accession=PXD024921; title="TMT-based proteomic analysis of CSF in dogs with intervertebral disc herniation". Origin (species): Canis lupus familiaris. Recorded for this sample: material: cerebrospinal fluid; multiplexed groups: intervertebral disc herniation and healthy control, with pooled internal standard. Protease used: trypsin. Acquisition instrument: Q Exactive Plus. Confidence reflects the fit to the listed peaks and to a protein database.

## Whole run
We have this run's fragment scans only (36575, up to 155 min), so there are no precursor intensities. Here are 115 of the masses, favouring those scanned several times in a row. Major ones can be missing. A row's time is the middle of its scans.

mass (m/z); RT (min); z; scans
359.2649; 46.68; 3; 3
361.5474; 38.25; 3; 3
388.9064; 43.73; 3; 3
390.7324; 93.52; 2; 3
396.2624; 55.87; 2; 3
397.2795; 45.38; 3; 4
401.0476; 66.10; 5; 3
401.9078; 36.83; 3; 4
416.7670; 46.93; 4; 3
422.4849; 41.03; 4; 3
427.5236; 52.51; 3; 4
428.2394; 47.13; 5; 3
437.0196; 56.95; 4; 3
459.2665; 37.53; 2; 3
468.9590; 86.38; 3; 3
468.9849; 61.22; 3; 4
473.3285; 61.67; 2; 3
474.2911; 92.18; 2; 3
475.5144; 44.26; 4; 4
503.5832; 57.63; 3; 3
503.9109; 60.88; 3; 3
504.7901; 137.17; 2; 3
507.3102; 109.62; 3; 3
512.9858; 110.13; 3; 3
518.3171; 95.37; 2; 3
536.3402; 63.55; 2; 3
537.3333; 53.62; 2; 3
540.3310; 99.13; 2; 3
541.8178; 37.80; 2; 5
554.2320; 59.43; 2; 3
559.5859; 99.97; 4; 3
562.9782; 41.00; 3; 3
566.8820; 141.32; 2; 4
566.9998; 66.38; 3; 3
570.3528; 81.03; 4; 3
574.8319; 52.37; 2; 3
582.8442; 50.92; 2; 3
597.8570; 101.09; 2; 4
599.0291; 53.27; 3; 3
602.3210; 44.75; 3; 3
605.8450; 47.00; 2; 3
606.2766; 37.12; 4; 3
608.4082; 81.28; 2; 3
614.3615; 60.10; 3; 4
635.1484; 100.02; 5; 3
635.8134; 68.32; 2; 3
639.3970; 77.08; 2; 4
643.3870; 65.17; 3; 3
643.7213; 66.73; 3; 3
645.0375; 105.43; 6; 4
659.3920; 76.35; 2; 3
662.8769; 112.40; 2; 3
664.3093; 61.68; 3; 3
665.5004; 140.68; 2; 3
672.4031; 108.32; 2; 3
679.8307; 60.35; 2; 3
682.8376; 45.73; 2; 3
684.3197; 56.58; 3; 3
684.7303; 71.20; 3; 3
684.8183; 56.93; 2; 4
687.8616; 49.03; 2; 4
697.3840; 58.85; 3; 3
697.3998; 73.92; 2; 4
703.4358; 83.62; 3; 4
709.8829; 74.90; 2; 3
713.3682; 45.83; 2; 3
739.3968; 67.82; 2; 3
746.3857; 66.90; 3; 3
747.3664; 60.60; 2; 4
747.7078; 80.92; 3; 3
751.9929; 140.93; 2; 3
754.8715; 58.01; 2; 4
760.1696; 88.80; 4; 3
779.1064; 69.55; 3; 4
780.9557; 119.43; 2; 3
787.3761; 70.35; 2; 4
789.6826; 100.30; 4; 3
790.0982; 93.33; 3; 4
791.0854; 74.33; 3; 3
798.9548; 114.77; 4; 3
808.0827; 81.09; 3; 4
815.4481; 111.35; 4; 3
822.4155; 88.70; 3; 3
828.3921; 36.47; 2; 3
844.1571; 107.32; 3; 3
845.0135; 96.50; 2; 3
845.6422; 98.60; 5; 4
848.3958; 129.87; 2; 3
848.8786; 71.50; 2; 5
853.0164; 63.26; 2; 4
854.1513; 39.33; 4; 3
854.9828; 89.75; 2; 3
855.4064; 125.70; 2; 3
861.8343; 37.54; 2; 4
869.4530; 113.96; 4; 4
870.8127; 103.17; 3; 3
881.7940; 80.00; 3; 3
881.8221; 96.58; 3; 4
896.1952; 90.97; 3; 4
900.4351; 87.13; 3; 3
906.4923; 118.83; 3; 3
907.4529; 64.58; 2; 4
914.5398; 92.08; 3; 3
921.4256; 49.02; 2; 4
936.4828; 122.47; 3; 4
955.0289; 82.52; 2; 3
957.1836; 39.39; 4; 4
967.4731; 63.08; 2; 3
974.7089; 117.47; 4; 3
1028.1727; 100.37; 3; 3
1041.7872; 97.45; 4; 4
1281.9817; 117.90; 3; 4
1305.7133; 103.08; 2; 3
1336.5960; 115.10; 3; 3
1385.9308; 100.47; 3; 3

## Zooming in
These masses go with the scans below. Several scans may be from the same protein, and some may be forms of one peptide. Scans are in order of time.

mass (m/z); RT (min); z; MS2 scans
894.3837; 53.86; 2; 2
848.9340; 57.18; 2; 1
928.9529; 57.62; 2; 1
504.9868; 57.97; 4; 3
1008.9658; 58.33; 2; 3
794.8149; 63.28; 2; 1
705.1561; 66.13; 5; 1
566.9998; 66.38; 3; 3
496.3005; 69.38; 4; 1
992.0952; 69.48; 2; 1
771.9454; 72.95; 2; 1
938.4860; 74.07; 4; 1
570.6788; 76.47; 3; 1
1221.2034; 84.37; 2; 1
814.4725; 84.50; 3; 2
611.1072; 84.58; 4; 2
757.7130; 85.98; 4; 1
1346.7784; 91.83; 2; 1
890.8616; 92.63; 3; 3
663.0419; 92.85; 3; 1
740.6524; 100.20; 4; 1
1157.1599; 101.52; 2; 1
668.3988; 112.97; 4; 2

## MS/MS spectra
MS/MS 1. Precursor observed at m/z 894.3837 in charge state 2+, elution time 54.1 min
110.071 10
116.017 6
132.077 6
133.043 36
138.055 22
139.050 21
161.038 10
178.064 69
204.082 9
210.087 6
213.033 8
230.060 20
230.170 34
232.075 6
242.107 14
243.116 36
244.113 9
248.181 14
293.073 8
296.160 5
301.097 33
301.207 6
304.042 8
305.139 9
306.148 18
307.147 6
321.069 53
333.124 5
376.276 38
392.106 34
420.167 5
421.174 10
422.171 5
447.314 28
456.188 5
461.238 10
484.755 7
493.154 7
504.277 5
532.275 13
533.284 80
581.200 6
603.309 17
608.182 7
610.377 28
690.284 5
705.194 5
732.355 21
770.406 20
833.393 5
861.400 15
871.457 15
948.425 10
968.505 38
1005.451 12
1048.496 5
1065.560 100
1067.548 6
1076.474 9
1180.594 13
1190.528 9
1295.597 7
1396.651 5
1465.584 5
Fragment ions: 376.276 (y1 +K(+229.16)) | 447.314 (y2 +A) | 610.377 (y3 +Y) | 770.406 (y4 +C(+57.02)) | 871.457 (y5 +T) | 968.505 (y6 +P) | 484.755 (y6^2) | 1065.560 (y7 +P) | 533.284 (y7^2) | 1180.594 (y8 +D) | 1396.651 (y10 +TD) | 321.069 (b2 +C(+57.02)C(+57.02)) | 392.106 (b3 +A) | 493.154 (b4 +T) | 608.182 (b5 +D) | 705.194 (b6-H2O) | 133.043 (a1) | 293.073 (a2) | 204.082 (internal C(+57.02)A-CO) | 232.075 (internal C(+57.02)A) | 296.160 (internal PPT) | 333.124 (internal C(+57.02)AT) | 456.188 (internal PPTC(+57.02)) | 230.170 (cleaved tag)
Candidate: C(+57.02)C(+57.02)ATDDPPTC(+57.02)YAK(+229.16)
Probability: 99%
From: Albumin (ALB, P49822)

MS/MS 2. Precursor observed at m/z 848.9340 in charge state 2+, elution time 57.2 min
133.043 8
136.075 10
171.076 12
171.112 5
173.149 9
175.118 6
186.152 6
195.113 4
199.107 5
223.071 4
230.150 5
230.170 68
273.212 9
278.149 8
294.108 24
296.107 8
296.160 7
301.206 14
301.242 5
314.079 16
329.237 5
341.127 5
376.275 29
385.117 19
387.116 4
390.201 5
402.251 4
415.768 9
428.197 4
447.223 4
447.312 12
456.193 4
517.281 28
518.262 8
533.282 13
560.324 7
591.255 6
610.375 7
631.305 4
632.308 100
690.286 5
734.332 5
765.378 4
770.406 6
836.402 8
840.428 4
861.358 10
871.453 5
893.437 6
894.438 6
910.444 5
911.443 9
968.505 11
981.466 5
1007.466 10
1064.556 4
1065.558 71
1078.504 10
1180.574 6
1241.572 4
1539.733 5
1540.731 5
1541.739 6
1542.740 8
Relative to scan 1, the neutral mass is about 90.90 Da lighter. The peaks in common include that scan's y2, y3, y4, y5, y6, y7, y7^2 and y8. Moved by the same mass: that scan's b3 to 301.206 (b1 here), b4 to 402.251 (b2 here), b5 to 517.281 (b3 here).
Fragment ions: 376.275 (y1 +K(+229.16)) | 447.312 (y2 +A) | 610.375 (y3 +Y) | 770.406 (y4 +C(+57.02)) | 871.453 (y5 +T) | 968.505 (y6 +P) | 1065.558 (y7 +P) | 533.282 (y7^2) | 1180.574 (y8 +D) | 301.206 (b1 +(+229.16)-A) | 402.251 (b2 +T) | 517.281 (b3 +D) | 632.308 (b4 +D) | 273.212 (a1) | 171.112 (internal PT-CO) | 195.113 (internal PP) | 199.107 (internal PT) | 278.149 (internal PPT-H2O) | 296.160 (internal PPT) | 456.193 (internal PPTC(+57.02)) | 690.286 (internal PPTC(+57.02)YA) | 133.043 (immonium C(cam)) | 136.075 (immonium Y) | 230.170 (cleaved tag)
Candidate: (+229.16)-ATDDPPTC(+57.02)YAK(+229.16)
Probability: 99%
From: Albumin (ALB, P49822)

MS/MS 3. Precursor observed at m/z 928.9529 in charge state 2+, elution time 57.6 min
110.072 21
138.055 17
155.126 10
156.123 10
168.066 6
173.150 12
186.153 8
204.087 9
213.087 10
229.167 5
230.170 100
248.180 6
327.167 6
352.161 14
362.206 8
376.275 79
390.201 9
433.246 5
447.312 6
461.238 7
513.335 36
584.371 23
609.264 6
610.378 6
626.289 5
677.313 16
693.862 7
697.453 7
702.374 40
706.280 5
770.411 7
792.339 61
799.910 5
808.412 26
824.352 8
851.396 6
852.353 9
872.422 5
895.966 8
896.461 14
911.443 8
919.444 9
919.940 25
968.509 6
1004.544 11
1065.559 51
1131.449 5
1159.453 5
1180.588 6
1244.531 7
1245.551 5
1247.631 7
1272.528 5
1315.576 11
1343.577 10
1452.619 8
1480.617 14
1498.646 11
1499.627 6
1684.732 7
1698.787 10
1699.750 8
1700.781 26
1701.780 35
Against scan 1, this peptide measures about 69.14 Da heavier. Recurring here: scan 1's y1, y2, y3, y4, y6, y7 and y8. Shifted by that mass: that scan's b2 to 390.201 (b1 here), b3 to 461.238 (b2 here), b5 to 677.313 (b4 here).
Fragment ions: 376.275 (y1 +K(+229.16)) | 447.312 (y2 +A) | 610.378 (y3 +Y) | 770.411 (y4 +C(+57.02)) | 968.509 (y6 +PT) | 1065.559 (y7 +P) | 1180.588 (y8 +D) | 390.201 (b1 +(+229.16)-C(+57.02)) | 461.238 (b2 +A) | 677.313 (b4 +TD) | 792.339 (b5 +D) | 362.206 (a1) | 433.246 (a2) | 919.940 (prec-H2O^2) | 230.170 (cleaved tag)
Candidate: (+229.16)-C(+57.02)ATDDPPTC(+57.02)YAK(+229.16)
Probability: 99%
From: Albumin (ALB, P49822)

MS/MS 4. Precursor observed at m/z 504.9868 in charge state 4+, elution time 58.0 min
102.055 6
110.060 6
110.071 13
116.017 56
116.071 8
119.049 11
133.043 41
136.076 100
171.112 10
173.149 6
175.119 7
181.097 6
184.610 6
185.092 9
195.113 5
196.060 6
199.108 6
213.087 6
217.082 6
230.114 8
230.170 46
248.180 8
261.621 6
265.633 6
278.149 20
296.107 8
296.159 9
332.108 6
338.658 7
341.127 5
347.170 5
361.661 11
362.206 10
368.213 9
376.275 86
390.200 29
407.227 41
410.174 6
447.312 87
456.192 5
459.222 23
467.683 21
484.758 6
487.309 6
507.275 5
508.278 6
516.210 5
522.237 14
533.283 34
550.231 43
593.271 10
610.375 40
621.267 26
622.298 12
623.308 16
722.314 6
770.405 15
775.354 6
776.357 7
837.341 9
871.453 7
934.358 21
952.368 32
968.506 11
Relative to scan 1, this peptide measures about 229.17 Da heavier. Recurring here: scan 1's y1, y2, y3, y4, y5, y6, y6^2 and y7^2. Shifted by that mass: scan 1's b2 to 550.231, b3 to 621.267, b4 to 722.314, b5 to 837.341.
Fragment ions: 376.275 (y1 +K(+229.16)) | 447.312 (y2 +A) | 610.375 (y3 +Y) | 770.405 (y4 +C(+57.02)) | 871.453 (y5 +T) | 968.506 (y6 +P) | 484.758 (y6^2) | 533.283 (y7^2 +P) | 390.200 (b1 +(+229.16)-C(+57.02)) | 550.231 (b2 +C(+57.02)) | 621.267 (b3 +A) | 722.314 (b4 +T) | 837.341 (b5 +D) | 952.368 (b6 +D) | 934.358 (b6-H2O) | 362.206 (a1) | 522.237 (a2) | 593.271 (a3) | 171.112 (internal PT-CO) | 181.097 (internal PT-H2O) | 185.092 (internal DP-CO) | 195.113 (internal PP) | 199.108 (internal PT) | 213.087 (internal DP) | 217.082 (internal TD) | 278.149 (internal PPT-H2O) | 296.159 (internal PPT) | 332.108 (internal TDD) | 456.192 (internal PPTC(+57.02)) | 133.043 (immonium C(cam)) | 136.076 (immonium Y) | 230.170 (cleaved tag)
Candidate: (+229.16)-C(+57.02)C(+57.02)ATDDPPTC(+57.02)YAK(+229.16)
Probability: 99%
From: Albumin (ALB, P49822)

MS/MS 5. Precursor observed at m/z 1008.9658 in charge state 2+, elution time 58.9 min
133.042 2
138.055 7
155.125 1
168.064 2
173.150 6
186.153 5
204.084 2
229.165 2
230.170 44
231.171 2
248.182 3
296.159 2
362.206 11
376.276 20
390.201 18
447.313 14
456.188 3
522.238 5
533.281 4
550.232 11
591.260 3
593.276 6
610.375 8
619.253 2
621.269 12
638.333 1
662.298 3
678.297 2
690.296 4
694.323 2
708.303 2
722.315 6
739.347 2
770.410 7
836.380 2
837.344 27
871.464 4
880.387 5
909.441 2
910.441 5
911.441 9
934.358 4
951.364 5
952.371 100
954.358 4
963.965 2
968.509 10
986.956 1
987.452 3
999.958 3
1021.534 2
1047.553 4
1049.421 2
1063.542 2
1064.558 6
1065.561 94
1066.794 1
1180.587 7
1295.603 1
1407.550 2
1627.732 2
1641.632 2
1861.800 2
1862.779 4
Same neutral mass as scan 4, at another charge. Shared peaks include that scan's b5, b6, y1, y2, y3, y4, y6 and y7^2.
Fragment ions: 376.276 (y1 +K(+229.16)) | 447.313 (y2 +A) | 610.375 (y3 +Y) | 770.410 (y4 +C(+57.02)) | 968.509 (y6 +PT) | 1065.561 (y7 +P) | 533.281 (y7^2) | 1180.587 (y8 +D) | 1295.603 (y9 +D) | 1627.732 (y12 +C(+57.02)AT) | 390.201 (b1 +(+229.16)-C(+57.02)) | 550.232 (b2 +C(+57.02)) | 621.269 (b3 +A) | 722.315 (b4 +T) | 837.344 (b5 +D) | 952.371 (b6 +D) | 1049.421 (b7 +P) | 1407.550 (b10 +PTC(+57.02)) | 1047.553 (y7-H2O) | 934.358 (b6-H2O) | 362.206 (a1) | 522.238 (a2) | 593.276 (a3) | 694.323 (a4) | 999.958 (prec-H2O^2) | 296.159 (internal PPT) | 456.188 (internal PPTC(+57.02)) | 619.253 (internal PPTC(+57.02)Y) | 690.296 (internal PPTC(+57.02)YA) | 133.042 (immonium C(cam)) | 230.170 (cleaved tag)
Candidate: (+229.16)-C(+57.02)C(+57.02)ATDDPPTC(+57.02)YAK(+229.16)
Probability: 99%
From: Albumin (ALB, P49822)

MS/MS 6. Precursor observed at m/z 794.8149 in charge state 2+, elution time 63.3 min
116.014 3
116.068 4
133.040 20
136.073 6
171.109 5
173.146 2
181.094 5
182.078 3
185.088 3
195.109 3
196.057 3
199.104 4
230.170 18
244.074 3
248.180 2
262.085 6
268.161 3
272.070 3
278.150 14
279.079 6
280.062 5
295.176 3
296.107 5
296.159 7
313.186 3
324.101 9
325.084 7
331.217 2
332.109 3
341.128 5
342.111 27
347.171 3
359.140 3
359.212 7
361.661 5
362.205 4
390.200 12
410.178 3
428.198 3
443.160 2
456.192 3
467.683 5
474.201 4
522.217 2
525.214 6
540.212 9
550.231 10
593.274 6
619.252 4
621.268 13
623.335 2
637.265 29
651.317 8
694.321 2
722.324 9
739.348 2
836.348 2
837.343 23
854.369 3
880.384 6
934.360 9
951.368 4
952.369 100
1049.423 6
Against scan 5, the neutral mass is about 428.30 Da lighter. Recurring here: scan 5's b1, b2, b3, b5, b6 and b7. Shifted by that mass: scan 5's y4 to 342.111 (y2 here), y6 to 540.212 (y4 here), y7 to 637.265 (y5 here).
Fragment ions: 342.111 (y2 +C(+57.02)Y) | 443.160 (y3 +T) | 540.212 (y4 +P) | 637.265 (y5 +P) | 390.200 (b1 +(+229.16)-C(+57.02)) | 550.231 (b2 +C(+57.02)) | 621.268 (b3 +A) | 837.343 (b5 +TD) | 952.369 (b6 +D) | 1049.423 (b7 +P) | 324.101 (y2-H2O) | 619.252 (y5-H2O) | 934.360 (b6-H2O) | 362.205 (a1) | 593.274 (a3) | 244.074 (internal TC(+57.02)-H2O) | 262.085 (internal TC(+57.02)) | 278.150 (internal PPT-H2O) | 296.159 (internal PPT) | 332.109 (internal TDD) | 341.128 (internal PTC(+57.02)-H2O) | 359.140 (internal PTC(+57.02)) | 456.192 (internal PPTC(+57.02)) | 230.170 (cleaved tag)
Candidate: (+229.16)-C(+57.02)C(+57.02)ATDDPPTC(+57.02)Y
Probability: 99%
From: Albumin (ALB, P49822)

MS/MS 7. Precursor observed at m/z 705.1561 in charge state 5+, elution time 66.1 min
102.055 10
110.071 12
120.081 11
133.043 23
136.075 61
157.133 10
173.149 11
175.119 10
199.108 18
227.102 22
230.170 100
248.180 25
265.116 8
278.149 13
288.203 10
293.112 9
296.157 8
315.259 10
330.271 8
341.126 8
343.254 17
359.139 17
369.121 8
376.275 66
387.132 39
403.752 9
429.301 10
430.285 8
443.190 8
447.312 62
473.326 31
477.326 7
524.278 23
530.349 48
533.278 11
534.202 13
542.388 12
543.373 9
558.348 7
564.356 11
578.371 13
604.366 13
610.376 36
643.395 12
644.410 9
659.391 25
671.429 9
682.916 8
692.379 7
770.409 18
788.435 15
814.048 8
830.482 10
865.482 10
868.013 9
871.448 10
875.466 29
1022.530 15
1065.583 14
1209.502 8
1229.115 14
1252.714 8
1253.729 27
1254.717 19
Against scan 4, this peptide measures about 1504.83 Da heavier. Shared peaks include that scan's y1, y2, y3, y4, y5 and y7^2.
Fragment ions: 376.275 (y1 +K(+229.16)) | 447.312 (y2 +A) | 610.376 (y3 +Y) | 770.409 (y4 +C(+57.02)) | 871.448 (y5 +T) | 533.278 (y7^2 +PP) | 542.388 (b3 +LAK(+229.16)) | 671.429 (b4 +E) | 868.013 (b11^2) | 1229.115 (b17^2) | 429.301 (y2-H2O) | 430.285 (y2-NH3) | 524.278 (y7-H2O^2) | 157.133 (a2) | 341.126 (internal PTC(+57.02)-H2O) | 359.139 (internal PTC(+57.02)) | 558.348 (internal AK(+229.16)E) | 102.055 (immonium E) | 133.043 (immonium C(cam)) | 136.075 (immonium Y) | 230.170 (cleaved tag)
Candidate: LAK(+229.16)EYEATLEK(+229.16)C(+57.02)C(+57.02)ATDDPPTC(+57.02)YAK(+229.16)
Probability: 90%
From: Albumin (ALB, P49822)

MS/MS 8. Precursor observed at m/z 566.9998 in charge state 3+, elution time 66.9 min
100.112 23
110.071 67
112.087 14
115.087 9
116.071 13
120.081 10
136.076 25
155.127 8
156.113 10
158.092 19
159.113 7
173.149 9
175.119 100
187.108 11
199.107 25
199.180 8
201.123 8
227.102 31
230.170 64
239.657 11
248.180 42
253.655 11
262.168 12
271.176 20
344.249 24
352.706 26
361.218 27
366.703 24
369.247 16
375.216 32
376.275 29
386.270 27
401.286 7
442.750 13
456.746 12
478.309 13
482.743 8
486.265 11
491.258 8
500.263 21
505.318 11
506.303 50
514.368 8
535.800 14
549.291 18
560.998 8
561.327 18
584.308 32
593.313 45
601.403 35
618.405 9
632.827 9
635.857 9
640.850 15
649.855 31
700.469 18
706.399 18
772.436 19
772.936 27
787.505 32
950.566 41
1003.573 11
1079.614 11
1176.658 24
Fragment ions: 175.119 (y1 +R) | 401.286 (y3 +LL) | 514.368 (y4 +L) | 601.403 (y5 +S) | 700.469 (y6 +V) | 787.505 (y7 +S) | 950.566 (y8 +Y) | 1079.614 (y9 +E) | 1176.658 (y10 +P) | 386.270 (b1 +(+229.16)-R) | 262.168 (b2^2 +H) | 375.216 (b4^2 +PE) | 456.746 (b5^2 +Y) | 500.263 (b6^2 +S) | 593.313 (b8^2 +VS) | 649.855 (b9^2 +L) | 706.399 (b10^2 +L) | 158.092 (y1-NH3) | 271.176 (y2-NH3) | 505.318 (b2-H2O) | 506.303 (b2-NH3) | 253.655 (b2-NH3^2) | 366.703 (b4-NH3^2) | 491.258 (b6-H2O^2) | 584.308 (b8-H2O^2) | 640.850 (b9-H2O^2) | 560.998 (prec-H2O^3) | 561.327 (prec-NH3^3) | 159.113 (internal SV-CO) | 187.108 (internal SV) | 199.107 (internal PE-CO) | 201.123 (internal SL) | 227.102 (internal PE) | 110.071 (immonium H) | 112.087 (immonium R-NH3) | 136.076 (immonium Y) | 230.170 (cleaved tag)
Candidate: (+229.16)-RHPEYSVSLLLR
Probability: 99%
From: Albumin (ALB, P49822)

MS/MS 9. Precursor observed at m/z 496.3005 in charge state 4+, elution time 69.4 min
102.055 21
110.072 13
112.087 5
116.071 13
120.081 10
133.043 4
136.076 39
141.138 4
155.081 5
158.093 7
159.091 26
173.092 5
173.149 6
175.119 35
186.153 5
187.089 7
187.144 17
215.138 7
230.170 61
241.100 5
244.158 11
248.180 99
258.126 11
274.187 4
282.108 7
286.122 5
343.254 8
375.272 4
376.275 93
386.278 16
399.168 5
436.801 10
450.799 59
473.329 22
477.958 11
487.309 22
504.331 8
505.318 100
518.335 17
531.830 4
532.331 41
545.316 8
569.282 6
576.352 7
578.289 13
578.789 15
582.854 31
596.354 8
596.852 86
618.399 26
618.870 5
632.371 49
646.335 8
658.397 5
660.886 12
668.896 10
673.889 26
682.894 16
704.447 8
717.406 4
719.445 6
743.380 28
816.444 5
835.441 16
Fragment ions: 376.275 (y1 +K(+229.16)) | 505.318 (y2 +E) | 618.399 (y3 +L) | 719.445 (y4 +T) | 343.254 (b1 +(+229.16)-L) | 386.278 (b3^2 +AK(+229.16)) | 450.799 (b4^2 +E) | 532.331 (b5^2 +Y) | 596.852 (b6^2 +E) | 632.371 (b7^2 +A) | 682.894 (b8^2 +T) | 487.309 (y2-H2O) | 244.158 (y2-H2O^2) | 673.889 (b8-H2O^2) | 155.081 (internal AT-H2O) | 173.092 (internal AT) | 187.144 (internal TL-CO) | 215.138 (internal TL) | 102.055 (immonium E) | 136.076 (immonium Y) | 230.170 (cleaved tag)
Candidate: (+229.16)-LAK(+229.16)EYEATLEK(+229.16)
Probability: 99%
From: Albumin (ALB, P49822)

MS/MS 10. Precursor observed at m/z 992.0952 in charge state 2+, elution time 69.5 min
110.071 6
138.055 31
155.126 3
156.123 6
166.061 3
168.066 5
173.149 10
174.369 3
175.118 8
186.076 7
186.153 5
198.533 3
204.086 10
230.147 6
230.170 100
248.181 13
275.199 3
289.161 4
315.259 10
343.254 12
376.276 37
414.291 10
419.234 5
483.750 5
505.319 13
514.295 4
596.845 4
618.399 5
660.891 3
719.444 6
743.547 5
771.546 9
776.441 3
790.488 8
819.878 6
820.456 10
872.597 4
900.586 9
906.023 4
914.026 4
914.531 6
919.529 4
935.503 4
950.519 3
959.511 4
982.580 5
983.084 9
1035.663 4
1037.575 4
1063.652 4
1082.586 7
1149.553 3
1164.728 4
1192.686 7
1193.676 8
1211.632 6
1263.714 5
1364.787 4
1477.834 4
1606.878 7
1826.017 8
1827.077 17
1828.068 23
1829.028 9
Fragment ions: 376.276 (y1 +K(+229.16)) | 505.319 (y2 +E) | 618.399 (y3 +L) | 719.444 (y4 +T) | 790.488 (y5 +A) | 919.529 (y6 +E) | 1082.586 (y7 +Y) | 1211.632 (y8 +E) | 820.456 (y10^2 +AK(+229.16)) | 343.254 (b1 +(+229.16)-L) | 414.291 (b2 +A) | 771.546 (b3 +K(+229.16)) | 900.586 (b4 +E) | 1063.652 (b5 +Y) | 1192.686 (b6 +E) | 596.845 (b6^2) | 1263.714 (b7 +A) | 1364.787 (b8 +T) | 1606.878 (b10 +LE) | 776.441 (y9-NH3^2) | 315.259 (a1) | 743.547 (a3) | 872.597 (a4) | 982.580 (prec-H2O^2) | 983.084 (prec-NH3^2) | 230.170 (cleaved tag)
Candidate: (+229.16)-LAK(+229.16)EYEATLEK(+229.16) as its M+1 isotope
Probability: 99%
From: Albumin (ALB, P49822)

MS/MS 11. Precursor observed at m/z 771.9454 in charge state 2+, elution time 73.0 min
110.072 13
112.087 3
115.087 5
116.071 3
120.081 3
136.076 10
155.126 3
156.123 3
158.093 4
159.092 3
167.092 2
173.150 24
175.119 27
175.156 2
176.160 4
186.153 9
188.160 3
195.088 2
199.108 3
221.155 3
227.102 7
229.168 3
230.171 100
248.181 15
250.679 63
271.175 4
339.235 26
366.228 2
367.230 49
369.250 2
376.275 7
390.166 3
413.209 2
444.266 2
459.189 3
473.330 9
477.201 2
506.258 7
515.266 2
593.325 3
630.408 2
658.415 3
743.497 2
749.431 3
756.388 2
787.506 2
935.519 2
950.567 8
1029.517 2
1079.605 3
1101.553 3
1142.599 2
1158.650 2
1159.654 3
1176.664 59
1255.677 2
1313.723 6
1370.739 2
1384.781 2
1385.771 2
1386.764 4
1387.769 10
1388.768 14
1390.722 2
Compared with scan 8, the neutral mass is about 156.10 Da lighter. Shared peaks include that scan's y1, y7, y8, y9 and y10. Moved by the same mass, divided by the ion's charge: that scan's b8^2 to 515.266 (b7^2 here).
Fragment ions: 175.119 (y1 +R) | 787.506 (y7) | 950.567 (y8 +Y) | 1079.605 (y9 +E) | 1176.664 (y10 +P) | 367.230 (b1 +(+229.16)-H) | 593.325 (b3 +PE) | 756.388 (b4 +Y) | 1029.517 (b7 +SVS) | 515.266 (b7^2) | 1142.599 (b8 +L) | 1255.677 (b9 +L) | 158.093 (y1-NH3) | 271.175 (y2-NH3) | 1158.650 (y10-H2O) | 413.209 (b5-H2O^2) | 506.258 (b7-H2O^2) | 339.235 (a1) | 390.166 (internal PEY) | 477.201 (internal PEYS) | 110.072 (immonium H) | 112.087 (immonium R-NH3) | 136.076 (immonium Y) | 230.171 (cleaved tag) | 1159.654 (y10-H2O isotope)
Candidate: (+229.16)-HPEYSVSLLLR
Probability: 99%
From: Albumin (ALB, P49822)

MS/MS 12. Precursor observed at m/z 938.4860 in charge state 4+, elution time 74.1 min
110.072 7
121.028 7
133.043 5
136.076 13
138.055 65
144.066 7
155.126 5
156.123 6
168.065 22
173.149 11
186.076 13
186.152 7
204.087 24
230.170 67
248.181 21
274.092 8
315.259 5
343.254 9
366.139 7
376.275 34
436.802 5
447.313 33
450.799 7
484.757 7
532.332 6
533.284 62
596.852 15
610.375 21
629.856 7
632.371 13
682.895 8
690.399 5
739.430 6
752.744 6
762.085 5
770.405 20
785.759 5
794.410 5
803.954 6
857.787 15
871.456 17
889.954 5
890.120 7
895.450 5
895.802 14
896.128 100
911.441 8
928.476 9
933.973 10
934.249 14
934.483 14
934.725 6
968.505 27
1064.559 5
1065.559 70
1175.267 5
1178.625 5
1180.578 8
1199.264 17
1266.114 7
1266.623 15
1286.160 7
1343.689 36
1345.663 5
Against scan 7, this peptide measures about 229.17 Da heavier. Recurring here: scan 7's y1, y2, y3, y4, y5 and y7^2. Moved by the same mass, divided by the ion's charge: that scan's b17^2 to 1343.689.
Fragment ions: 376.275 (y1 +K(+229.16)) | 447.313 (y2 +A) | 610.375 (y3 +Y) | 770.405 (y4 +C(+57.02)) | 871.456 (y5 +T) | 968.505 (y6 +P) | 484.757 (y6^2) | 1065.559 (y7 +P) | 533.284 (y7^2) | 1180.578 (y8 +D) | 343.254 (b1 +(+229.16)-L) | 450.799 (b4^2 +AK(+229.16)E) | 532.332 (b5^2 +Y) | 596.852 (b6^2 +E) | 632.371 (b7^2 +A) | 682.895 (b8^2 +T) | 739.430 (b9^2 +L) | 803.954 (b10^2 +E) | 762.085 (b13^3 +K(+229.16)C(+57.02)C(+57.02)) | 785.759 (b14^3 +A) | 1286.160 (b16^2 +TD) | 857.787 (b16^3) | 1343.689 (b17^2 +D) | 896.128 (b17^3) | 928.476 (b18^3 +P) | 315.259 (a1) | 933.973 (prec-H2O^4) | 133.043 (immonium C(cam)) | 136.076 (immonium Y) | 230.170 (cleaved tag)
Candidate: (+229.16)-LAK(+229.16)EYEATLEK(+229.16)C(+57.02)C(+57.02)ATDDPPTC(+57.02)YAK(+229.16)
Probability: 99%
From: Albumin (ALB, P49822)

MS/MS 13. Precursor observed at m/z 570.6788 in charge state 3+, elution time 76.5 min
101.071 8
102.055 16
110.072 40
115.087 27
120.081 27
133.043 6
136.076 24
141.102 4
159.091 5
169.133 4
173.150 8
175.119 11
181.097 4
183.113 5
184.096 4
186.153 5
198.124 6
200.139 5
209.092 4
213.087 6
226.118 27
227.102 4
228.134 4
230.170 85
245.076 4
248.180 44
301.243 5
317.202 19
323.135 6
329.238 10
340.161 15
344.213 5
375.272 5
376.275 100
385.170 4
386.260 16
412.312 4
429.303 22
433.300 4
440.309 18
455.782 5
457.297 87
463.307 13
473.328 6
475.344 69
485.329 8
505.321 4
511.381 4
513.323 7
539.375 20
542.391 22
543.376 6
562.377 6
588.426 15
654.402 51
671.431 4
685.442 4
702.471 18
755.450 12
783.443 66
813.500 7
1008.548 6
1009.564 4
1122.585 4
Fragment ions: 376.275 (y1 +K(+229.16)) | 475.344 (y2 +V) | 588.426 (y3 +L) | 702.471 (y4 +N) | 440.309 (b2 +(+229.16)-PL) | 539.375 (b3 +V) | 654.402 (b4 +D) | 783.443 (b5 +E) | 1008.548 (b7 +PQ) | 685.442 (y4-NH3) | 813.500 (y5-NH3) | 455.782 (y6-NH3^2) | 412.312 (a2) | 511.381 (a3) | 755.450 (a5) | 340.161 (internal PQN) | 101.071 (immonium Q) | 102.055 (immonium E) | 230.170 (cleaved tag)
Candidate: (+229.16)-PLVDEPQNLVK(+229.16)
Probability: 99%
From: Albumin (ALB, P49822)

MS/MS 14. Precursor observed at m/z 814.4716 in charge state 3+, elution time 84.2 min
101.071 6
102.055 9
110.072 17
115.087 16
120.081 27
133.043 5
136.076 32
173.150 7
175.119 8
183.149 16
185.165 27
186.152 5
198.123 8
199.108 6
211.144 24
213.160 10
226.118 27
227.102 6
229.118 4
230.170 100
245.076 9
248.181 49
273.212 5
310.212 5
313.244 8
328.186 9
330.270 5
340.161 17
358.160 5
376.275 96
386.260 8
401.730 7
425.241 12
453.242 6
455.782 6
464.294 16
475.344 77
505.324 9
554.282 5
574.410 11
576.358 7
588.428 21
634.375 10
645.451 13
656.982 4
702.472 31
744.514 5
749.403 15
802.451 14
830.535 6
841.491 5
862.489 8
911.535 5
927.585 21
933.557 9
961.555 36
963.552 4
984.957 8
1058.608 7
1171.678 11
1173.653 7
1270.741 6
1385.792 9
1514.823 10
Compared with scan 13, this peptide measures about 731.38 Da heavier. Shared peaks include scan 13's y1, y2, y3 and y4. Shifted by that mass: scan 13's b4 to 1385.792 (b10 here), b5 to 1514.823 (b11 here).
Fragment ions: 376.275 (y1 +K(+229.16)) | 475.344 (y2 +V) | 588.428 (y3 +L) | 702.472 (y4 +N) | 830.535 (y5 +Q) | 927.585 (y6 +P) | 464.294 (y6^2) | 213.160 (b2 +VL) | 328.186 (b3 +D) | 961.555 (b6 +EFK(+229.16)) | 1058.608 (b7 +P) | 1385.792 (b10 +LVD) | 1514.823 (b11 +E) | 455.782 (y6-NH3^2) | 749.403 (b11-NH3^2) | 185.165 (a2) | 933.557 (a6) | 183.149 (internal PL-CO) | 198.123 (internal PQ-CO) | 199.108 (internal EP-CO) | 211.144 (internal PL) | 226.118 (internal PQ) | 227.102 (internal EP) | 229.118 (internal LD) | 245.076 (internal DE) | 310.212 (internal PLV) | 340.161 (internal PQN) | 358.160 (internal LDE) | 425.241 (internal PLVD) | 453.242 (internal PQNL) | 554.282 (internal PLVDE) | 634.375 (internal EFK(+229.16)) | 101.071 (immonium Q) | 102.055 (immonium E) | 120.081 (immonium F) | 230.170 (cleaved tag)
Candidate: VLDEFK(+229.16)PLVDEPQNLVK(+229.16)
Probability: 99%
From: Albumin (ALB, P49822)

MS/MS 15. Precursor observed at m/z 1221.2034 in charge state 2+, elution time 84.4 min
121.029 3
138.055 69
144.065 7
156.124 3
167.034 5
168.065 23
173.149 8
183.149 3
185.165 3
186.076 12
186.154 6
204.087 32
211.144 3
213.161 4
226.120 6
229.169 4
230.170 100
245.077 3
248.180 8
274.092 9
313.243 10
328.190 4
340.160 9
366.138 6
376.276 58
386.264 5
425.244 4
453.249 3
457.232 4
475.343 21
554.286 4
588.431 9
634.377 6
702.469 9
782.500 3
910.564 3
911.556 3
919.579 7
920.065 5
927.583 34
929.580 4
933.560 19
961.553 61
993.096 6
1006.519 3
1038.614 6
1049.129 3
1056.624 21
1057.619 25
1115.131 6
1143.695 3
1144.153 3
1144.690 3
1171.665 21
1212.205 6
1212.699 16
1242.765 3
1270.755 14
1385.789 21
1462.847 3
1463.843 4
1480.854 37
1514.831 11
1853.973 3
Same neutral mass as scan 14, at another charge and at about the same time. Shared peaks include that scan's b6, b10, b11, y1, y2, y3, y4 and y6.
Fragment ions: 376.276 (y1 +K(+229.16)) | 475.343 (y2 +V) | 588.431 (y3 +L) | 702.469 (y4 +N) | 927.583 (y6 +PQ) | 1056.624 (y7 +E) | 1171.665 (y8 +D) | 1480.854 (y11 +PLV) | 919.579 (y12^2 +K(+229.16)) | 993.096 (y13^2 +F) | 1057.619 (y14^2 +E) | 1115.131 (y15^2 +D) | 213.161 (b2 +VL) | 328.190 (b3 +D) | 457.232 (b4 +E) | 961.553 (b6 +FK(+229.16)) | 1270.755 (b9 +PLV) | 1385.789 (b10 +D) | 1514.831 (b11 +E) | 1853.973 (b14 +PQN) | 910.564 (y6-NH3) | 1038.614 (y7-H2O) | 1462.847 (y11-H2O) | 1463.843 (y11-NH3) | 185.165 (a2) | 933.560 (a6) | 1242.765 (a9) | 1212.205 (prec-H2O^2) | 1212.699 (prec-NH3^2) | 183.149 (internal PL-CO) | 211.144 (internal PL) | 226.120 (internal PQ) | 245.077 (internal DE) | 340.160 (internal PQN) | 453.249 (internal PQNL) | 554.286 (internal PLVDE) | 634.377 (internal EFK(+229.16)) | 230.170 (cleaved tag)
Candidate: VLDEFK(+229.16)PLVDEPQNLVK(+229.16)
Probability: 99%
From: Albumin (ALB, P49822)

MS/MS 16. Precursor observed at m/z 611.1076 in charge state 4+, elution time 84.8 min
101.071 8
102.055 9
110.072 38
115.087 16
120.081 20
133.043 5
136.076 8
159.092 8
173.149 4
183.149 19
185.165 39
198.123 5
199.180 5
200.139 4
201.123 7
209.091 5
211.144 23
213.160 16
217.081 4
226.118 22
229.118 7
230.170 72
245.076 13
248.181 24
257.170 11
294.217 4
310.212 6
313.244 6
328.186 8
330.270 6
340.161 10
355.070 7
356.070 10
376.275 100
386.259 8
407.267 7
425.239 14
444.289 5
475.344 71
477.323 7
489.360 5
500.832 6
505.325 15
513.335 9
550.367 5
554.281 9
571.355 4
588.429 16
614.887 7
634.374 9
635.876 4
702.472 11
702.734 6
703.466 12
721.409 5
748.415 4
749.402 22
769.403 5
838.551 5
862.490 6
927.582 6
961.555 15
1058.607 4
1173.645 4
The same neutral mass as scan 14, at another charge. Recurring here: scan 14's b3, b6, b7, y1, y2, y3, y4 and y6.
Fragment ions: 376.275 (y1 +K(+229.16)) | 475.344 (y2 +V) | 588.429 (y3 +L) | 702.472 (y4 +N) | 927.582 (y6 +PQ) | 213.160 (b2 +VL) | 328.186 (b3 +D) | 961.555 (b6 +EFK(+229.16)) | 1058.607 (b7 +P) | 749.402 (b11-NH3^2) | 185.165 (a2) | 310.212 (internal PLV) | 340.161 (internal PQN) | 425.239 (internal PLVD) | 554.281 (internal PLVDE) | 634.374 (internal EFK(+229.16)) | 101.071 (immonium Q) | 102.055 (immonium E) | 120.081 (immonium F) | 230.170 (cleaved tag)
Candidate: VLDEFK(+229.16)PLVDEPQNLVK(+229.16)
Probability: 99%
From: Albumin (ALB, P49822)

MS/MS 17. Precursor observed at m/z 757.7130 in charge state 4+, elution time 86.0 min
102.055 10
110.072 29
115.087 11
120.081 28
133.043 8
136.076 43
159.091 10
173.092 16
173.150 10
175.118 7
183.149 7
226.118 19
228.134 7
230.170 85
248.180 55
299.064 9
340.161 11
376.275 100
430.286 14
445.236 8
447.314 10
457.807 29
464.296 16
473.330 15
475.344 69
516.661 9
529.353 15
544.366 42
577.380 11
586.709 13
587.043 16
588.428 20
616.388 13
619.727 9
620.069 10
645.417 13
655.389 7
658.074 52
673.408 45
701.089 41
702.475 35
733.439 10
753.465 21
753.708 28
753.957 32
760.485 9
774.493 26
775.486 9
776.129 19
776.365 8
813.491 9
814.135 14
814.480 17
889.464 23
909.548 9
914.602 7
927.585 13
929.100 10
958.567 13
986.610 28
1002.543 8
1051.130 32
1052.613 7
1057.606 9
Against scan 16, this peptide measures about 586.42 Da heavier. The peaks in common include scan 16's y1, y2, y3, y4 and y6. Moved by the same mass: scan 16's b3 to 914.602 (b4 here).
Fragment ions: 376.275 (y1 +K(+229.16)) | 475.344 (y2 +V) | 588.428 (y3 +L) | 702.475 (y4 +N) | 927.585 (y6 +PQ) | 464.296 (y6^2) | 1057.606 (y14^2) | 814.480 (y17^3 +VLD) | 914.602 (b4) | 457.807 (b4^2) | 774.493 (b7^2 +EFK(+229.16)) | 516.661 (b7^3) | 586.709 (b9^3 +PL) | 929.100 (b10^2 +V) | 619.727 (b10^3) | 986.610 (b11^2 +D) | 658.074 (b11^3) | 1051.130 (b12^2 +E) | 701.089 (b12^3) | 733.439 (b13^3 +P) | 776.129 (b14^3 +Q) | 814.135 (b15^3 +N) | 813.491 (y5-NH3) | 753.465 (prec-NH3^4) | 226.118 (internal PQ) | 228.134 (internal NL) | 340.161 (internal PQN) | 102.055 (immonium E) | 120.081 (immonium F) | 230.170 (cleaved tag) | 587.043 (b9^3 isotope)
Candidate: (+229.16)-K(+229.16)VLDEFK(+229.16)PLVDEPQNLVK(+229.16)
Probability: 99%
From: Albumin (ALB, P49822)

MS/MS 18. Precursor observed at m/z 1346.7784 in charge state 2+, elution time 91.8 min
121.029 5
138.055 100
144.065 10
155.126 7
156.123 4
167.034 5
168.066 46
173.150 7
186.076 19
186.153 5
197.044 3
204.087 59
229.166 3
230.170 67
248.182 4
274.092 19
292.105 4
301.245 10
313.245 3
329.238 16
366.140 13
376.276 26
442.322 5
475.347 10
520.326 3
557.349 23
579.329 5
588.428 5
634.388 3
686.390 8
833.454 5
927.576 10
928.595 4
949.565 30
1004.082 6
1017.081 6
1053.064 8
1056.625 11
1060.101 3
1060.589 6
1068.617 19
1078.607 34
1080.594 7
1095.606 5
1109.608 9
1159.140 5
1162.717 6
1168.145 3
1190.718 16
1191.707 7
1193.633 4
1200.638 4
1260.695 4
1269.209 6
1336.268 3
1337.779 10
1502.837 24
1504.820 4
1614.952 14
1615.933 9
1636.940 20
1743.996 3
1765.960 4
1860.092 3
Against scan 16, this peptide measures about 251.14 Da heavier. The peaks in common include that scan's y1, y2, y3 and y6.
Fragment ions: 376.276 (y1 +K(+229.16)) | 475.347 (y2 +V) | 588.428 (y3 +L) | 927.576 (y6 +PQN) | 1078.607 (y7 +E(+21.98)) | 1193.633 (y8 +D) | 1502.837 (y11 +PLV) | 1860.092 (y12 +K(+229.16)) | 1004.082 (y13^2 +F) | 1068.617 (y14^2 +E) | 329.238 (b1 +(+229.16)-V) | 442.322 (b2 +L) | 557.349 (b3 +D) | 686.390 (b4 +E) | 833.454 (b5 +F) | 1190.718 (b6 +K(+229.16)) | 1614.952 (b10) | 1765.960 (b11 +E(+21.98)) | 1053.064 (b14^2 +PQN) | 1109.608 (b15^2 +L) | 1159.140 (b16^2 +V) | 1060.589 (y7-H2O) | 1060.101 (y14-NH3^2) | 301.245 (a1) | 1162.717 (a6) | 1337.779 (prec-H2O^2) | 230.170 (cleaved tag)
Candidate: (+229.16)-VLDEFK(+229.16)PLVDEPQNLVK(+229.16) with a sodium ion in place of a proton (+21.982 Da) (unlocalised)
Probability: 90%
From: Albumin (ALB, P49822)

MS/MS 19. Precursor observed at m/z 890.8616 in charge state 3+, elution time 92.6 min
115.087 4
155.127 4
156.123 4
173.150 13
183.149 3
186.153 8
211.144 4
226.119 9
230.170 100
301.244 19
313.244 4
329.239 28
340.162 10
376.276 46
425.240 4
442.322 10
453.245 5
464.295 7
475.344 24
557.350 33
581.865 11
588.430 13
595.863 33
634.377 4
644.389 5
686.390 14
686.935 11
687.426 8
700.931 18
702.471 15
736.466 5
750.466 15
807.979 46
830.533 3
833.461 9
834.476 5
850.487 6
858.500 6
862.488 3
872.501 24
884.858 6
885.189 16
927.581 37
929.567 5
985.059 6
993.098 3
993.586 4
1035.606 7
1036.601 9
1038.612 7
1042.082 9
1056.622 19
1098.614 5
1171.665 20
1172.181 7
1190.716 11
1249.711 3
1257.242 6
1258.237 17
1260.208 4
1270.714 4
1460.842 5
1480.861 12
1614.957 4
Against scan 16, this peptide measures about 229.16 Da heavier. Recurring here: that scan's y1, y2, y3, y4 and y6. Shifted by that mass: scan 16's b2 to 442.322, b3 to 557.350, b6 to 1190.716.
Fragment ions: 376.276 (y1 +K(+229.16)) | 475.344 (y2 +V) | 588.430 (y3 +L) | 702.471 (y4 +N) | 830.533 (y5 +Q) | 927.581 (y6 +P) | 464.295 (y6^2) | 1056.622 (y7 +E) | 1270.714 (y9 +VD) | 1480.861 (y11 +PL) | 993.098 (y13^2 +FK(+229.16)) | 329.239 (b1 +(+229.16)-V) | 442.322 (b2 +L) | 557.350 (b3 +D) | 686.390 (b4 +E) | 833.461 (b5 +F) | 1190.716 (b6 +K(+229.16)) | 595.863 (b6^2) | 644.389 (b7^2 +P) | 700.931 (b8^2 +L) | 750.466 (b9^2 +V) | 1614.957 (b10 +D) | 807.979 (b10^2) | 872.501 (b11^2 +E) | 985.059 (b13^2 +PQ) | 1042.082 (b14^2 +N) | 1098.614 (b15^2 +L) | 1038.612 (y7-H2O) | 301.244 (a1) | 884.858 (prec-H2O^3) | 885.189 (prec-NH3^3) | 183.149 (internal PL-CO) | 211.144 (internal PL) | 226.119 (internal PQ) | 340.162 (internal PQN) | 425.240 (internal PLVD) | 453.245 (internal PQNL) | 634.377 (internal EFK(+229.16)) | 230.170 (cleaved tag)
Candidate: (+229.16)-VLDEFK(+229.16)PLVDEPQNLVK(+229.16)
Probability: 99%
From: Albumin (ALB, P49822)

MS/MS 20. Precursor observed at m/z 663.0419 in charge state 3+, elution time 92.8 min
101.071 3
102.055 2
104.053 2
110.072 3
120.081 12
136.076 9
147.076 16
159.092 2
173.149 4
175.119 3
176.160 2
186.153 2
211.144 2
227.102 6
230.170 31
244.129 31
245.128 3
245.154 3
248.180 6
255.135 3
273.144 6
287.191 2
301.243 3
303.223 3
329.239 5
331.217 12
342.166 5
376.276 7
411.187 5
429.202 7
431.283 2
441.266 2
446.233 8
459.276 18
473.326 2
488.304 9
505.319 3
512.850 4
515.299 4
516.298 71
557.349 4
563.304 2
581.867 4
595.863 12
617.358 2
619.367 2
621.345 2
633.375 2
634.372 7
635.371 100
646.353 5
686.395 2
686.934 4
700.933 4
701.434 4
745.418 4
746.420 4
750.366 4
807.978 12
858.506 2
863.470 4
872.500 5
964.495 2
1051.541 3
Against scan 19, this peptide measures about 683.46 Da lighter. Shared peaks include scan 19's b1, b3, b4, b6^2, b8^2, b10^2 and b11^2. Moved by the same mass: that scan's y5 to 147.076 (y1 here), y6 to 244.129 (y2 here).
Fragment ions: 147.076 (y1 +Q) | 244.129 (y2 +P) | 329.239 (b1 +(+229.16)-V) | 557.349 (b3 +LD) | 686.395 (b4 +E) | 595.863 (b6^2 +FK(+229.16)) | 700.933 (b8^2 +PL) | 807.978 (b10^2 +VD) | 872.500 (b11^2 +E) | 227.102 (y2-NH3) | 301.243 (a1) | 634.372 (internal EFK(+229.16)) | 101.071 (immonium Q) | 102.055 (immonium E) | 120.081 (immonium F) | 230.170 (cleaved tag) | 701.434 (b8^2 isotope)
Candidate: (+229.16)-VLDEFK(+229.16)PLVDEPQ
Probability: 99%
From: Albumin (ALB, P49822)

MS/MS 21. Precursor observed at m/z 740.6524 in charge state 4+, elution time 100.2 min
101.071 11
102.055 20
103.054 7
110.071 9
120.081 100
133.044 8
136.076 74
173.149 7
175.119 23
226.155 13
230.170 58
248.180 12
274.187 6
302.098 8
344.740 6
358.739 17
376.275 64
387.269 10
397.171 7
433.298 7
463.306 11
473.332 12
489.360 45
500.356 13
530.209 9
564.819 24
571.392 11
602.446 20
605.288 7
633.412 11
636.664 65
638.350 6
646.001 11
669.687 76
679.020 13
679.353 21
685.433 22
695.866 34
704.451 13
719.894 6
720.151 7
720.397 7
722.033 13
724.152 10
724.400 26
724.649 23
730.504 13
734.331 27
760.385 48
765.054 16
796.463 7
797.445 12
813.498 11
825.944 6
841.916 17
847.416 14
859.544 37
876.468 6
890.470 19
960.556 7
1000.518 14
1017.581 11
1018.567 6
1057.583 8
Fragment ions: 175.119 (y1 +R) | 274.187 (y2 +V) | 387.269 (y3 +L) | 500.356 (y4 +L) | 571.392 (y5 +A) | 685.433 (y6 +N) | 813.498 (y7 +Q) | 960.556 (y8 +F) | 1017.581 (y9 +G) | 605.288 (b3 +(+229.16)-TNC(+57.02)) | 734.331 (b4 +E) | 847.416 (b5 +L) | 797.445 (b9^2) | 825.944 (b10^2 +G) | 890.470 (b11^2 +E) | 1000.518 (b13^2 +YG) | 796.463 (y7-NH3) | 101.071 (immonium Q) | 102.055 (immonium E) | 120.081 (immonium F) | 133.044 (immonium C(cam)) | 136.076 (immonium Y) | 230.170 (cleaved tag)
Candidate: (+229.16)-TNC(+57.02)ELFEK(+229.16)LGEYGFQNALLVR
Probability: 99%
From: Albumin (ALB, P49822)

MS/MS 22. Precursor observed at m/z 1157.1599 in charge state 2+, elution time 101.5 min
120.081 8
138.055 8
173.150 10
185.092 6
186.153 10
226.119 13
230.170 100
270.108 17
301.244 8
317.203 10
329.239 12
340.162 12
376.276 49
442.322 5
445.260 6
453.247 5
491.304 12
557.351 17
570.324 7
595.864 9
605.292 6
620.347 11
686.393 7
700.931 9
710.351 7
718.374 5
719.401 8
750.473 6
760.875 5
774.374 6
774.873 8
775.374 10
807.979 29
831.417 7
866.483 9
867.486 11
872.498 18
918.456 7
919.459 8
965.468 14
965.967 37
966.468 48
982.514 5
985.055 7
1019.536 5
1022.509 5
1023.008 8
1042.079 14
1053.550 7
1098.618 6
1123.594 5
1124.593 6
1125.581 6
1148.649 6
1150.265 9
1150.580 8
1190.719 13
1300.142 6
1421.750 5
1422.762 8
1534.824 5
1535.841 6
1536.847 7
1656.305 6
Compared with scan 20, the neutral mass is about 326.20 Da heavier. The peaks in common include scan 20's b1, b3, b4, b8^2, b10^2 and b11^2. Shifted by that mass: that scan's y2 to 570.324 (y5 here).
Fragment ions: 570.324 (y5) | 1123.594 (y10) | 329.239 (b1 +(+229.16)-V) | 442.322 (b2 +L) | 557.351 (b3 +D) | 686.393 (b4 +E) | 1190.719 (b6 +FK(+229.16)) | 700.931 (b8^2 +PL) | 807.979 (b10^2 +VD) | 872.498 (b11^2 +E) | 985.055 (b13^2 +PQ) | 1042.079 (b14^2 +N) | 1098.618 (b15^2 +L) | 301.244 (a1) | 1148.649 (prec-NH3^2) | 340.162 (internal PQN) | 453.247 (internal PQNL) | 120.081 (immonium F) | 230.170 (cleaved tag) | 1124.593 (y10 isotope)
Candidate: (+229.16)-VLDEFK(+229.16)PLVDEPQNLV
Probability: 99%
From: Albumin (ALB, P49822)

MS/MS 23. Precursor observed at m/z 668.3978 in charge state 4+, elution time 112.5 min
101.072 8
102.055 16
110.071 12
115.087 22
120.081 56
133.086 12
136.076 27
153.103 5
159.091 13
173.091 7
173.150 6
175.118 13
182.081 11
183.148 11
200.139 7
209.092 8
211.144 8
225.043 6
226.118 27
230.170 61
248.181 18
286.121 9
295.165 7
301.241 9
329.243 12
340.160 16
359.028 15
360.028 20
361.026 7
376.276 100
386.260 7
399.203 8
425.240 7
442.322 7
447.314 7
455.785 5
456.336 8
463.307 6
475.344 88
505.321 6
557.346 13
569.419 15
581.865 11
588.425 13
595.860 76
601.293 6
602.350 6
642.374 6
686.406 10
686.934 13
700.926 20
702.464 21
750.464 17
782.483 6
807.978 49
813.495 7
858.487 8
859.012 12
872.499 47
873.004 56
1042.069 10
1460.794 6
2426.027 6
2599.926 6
Same neutral mass as scan 19, in a different charge state, but 20 min later. Shared peaks include that scan's b9^2, b10^2, b11^2, b14^2, y1, y2, y3 and y4.
Fragment ions: 376.276 (y1 +K(+229.16)) | 475.344 (y2 +V) | 588.425 (y3 +L) | 702.464 (y4 +N) | 329.243 (b1 +(+229.16)-V) | 442.322 (b2 +L) | 557.346 (b3 +D) | 595.860 (b6^2 +EFK(+229.16)) | 700.926 (b8^2 +PL) | 750.464 (b9^2 +V) | 807.978 (b10^2 +D) | 872.499 (b11^2 +E) | 1042.069 (b14^2 +PQN) | 813.495 (y5-NH3) | 455.785 (y6-NH3^2) | 301.241 (a1) | 183.148 (internal PL-CO) | 211.144 (internal PL) | 226.118 (internal PQ) | 340.160 (internal PQN) | 425.240 (internal PLVD) | 101.072 (immonium Q) | 102.055 (immonium E) | 120.081 (immonium F) | 230.170 (cleaved tag) | 873.004 (b11^2 isotope)
Candidate: (+229.16)-VLDEFK(+229.16)PLVDEPQNLVK(+229.16)
Probability: 99%
From: Albumin (ALB, P49822)

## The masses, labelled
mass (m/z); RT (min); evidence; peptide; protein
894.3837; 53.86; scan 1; C(+57.02)C(+57.02)ATDDPPTC(+57.02)YAK(+229.16); ALB
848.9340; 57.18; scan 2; (+229.16)-ATDDPPTC(+57.02)YAK(+229.16); ALB
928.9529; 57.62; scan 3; (+229.16)-C(+57.02)ATDDPPTC(+57.02)YAK(+229.16); ALB
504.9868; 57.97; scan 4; (+229.16)-C(+57.02)C(+57.02)ATDDPPTC(+57.02)YAK(+229.16); ALB
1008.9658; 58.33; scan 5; (+229.16)-C(+57.02)C(+57.02)ATDDPPTC(+57.02)YAK(+229.16); ALB
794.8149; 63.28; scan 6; (+229.16)-C(+57.02)C(+57.02)ATDDPPTC(+57.02)Y; ALB
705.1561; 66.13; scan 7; LAK(+229.16)EYEATLEK(+229.16)C(+57.02)C(+57.02)ATDDPPTC(+57.02)YAK(+229.16); ALB
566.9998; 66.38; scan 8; (+229.16)-RHPEYSVSLLLR; ALB
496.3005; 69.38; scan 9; (+229.16)-LAK(+229.16)EYEATLEK(+229.16); ALB
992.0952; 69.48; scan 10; (+229.16)-LAK(+229.16)EYEATLEK(+229.16) as its M+1 isotope; ALB
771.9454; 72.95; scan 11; (+229.16)-HPEYSVSLLLR; ALB
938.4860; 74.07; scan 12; (+229.16)-LAK(+229.16)EYEATLEK(+229.16)C(+57.02)C(+57.02)ATDDPPTC(+57.02)YAK(+229.16); ALB
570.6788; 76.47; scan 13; (+229.16)-PLVDEPQNLVK(+229.16); ALB
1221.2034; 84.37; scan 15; VLDEFK(+229.16)PLVDEPQNLVK(+229.16); ALB
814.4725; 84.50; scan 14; VLDEFK(+229.16)PLVDEPQNLVK(+229.16); ALB
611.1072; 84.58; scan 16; VLDEFK(+229.16)PLVDEPQNLVK(+229.16); ALB
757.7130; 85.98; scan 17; (+229.16)-K(+229.16)VLDEFK(+229.16)PLVDEPQNLVK(+229.16); ALB
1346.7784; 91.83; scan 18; (+229.16)-VLDEFK(+229.16)PLVDEPQNLVK(+229.16) with a sodium ion in place of a proton (+21.982 Da) (unlocalised); ALB
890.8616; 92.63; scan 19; (+229.16)-VLDEFK(+229.16)PLVDEPQNLVK(+229.16); ALB
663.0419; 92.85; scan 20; (+229.16)-VLDEFK(+229.16)PLVDEPQ; ALB
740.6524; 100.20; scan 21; (+229.16)-TNC(+57.02)ELFEK(+229.16)LGEYGFQNALLVR; ALB
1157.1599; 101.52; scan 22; (+229.16)-VLDEFK(+229.16)PLVDEPQNLV; ALB
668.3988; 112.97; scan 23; (+229.16)-VLDEFK(+229.16)PLVDEPQNLVK(+229.16); ALB

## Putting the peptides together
- Scans 1, 2, 3, 4, 5, 6, 7, 8, 9, 10, 11, 12, 13, 14, 15, 16, 17, 18, 19, 20, 21, 22 and 23: 14 peptides of Albumin (ALB, P49822). These scans cover residues 361-434 of its 608 residues.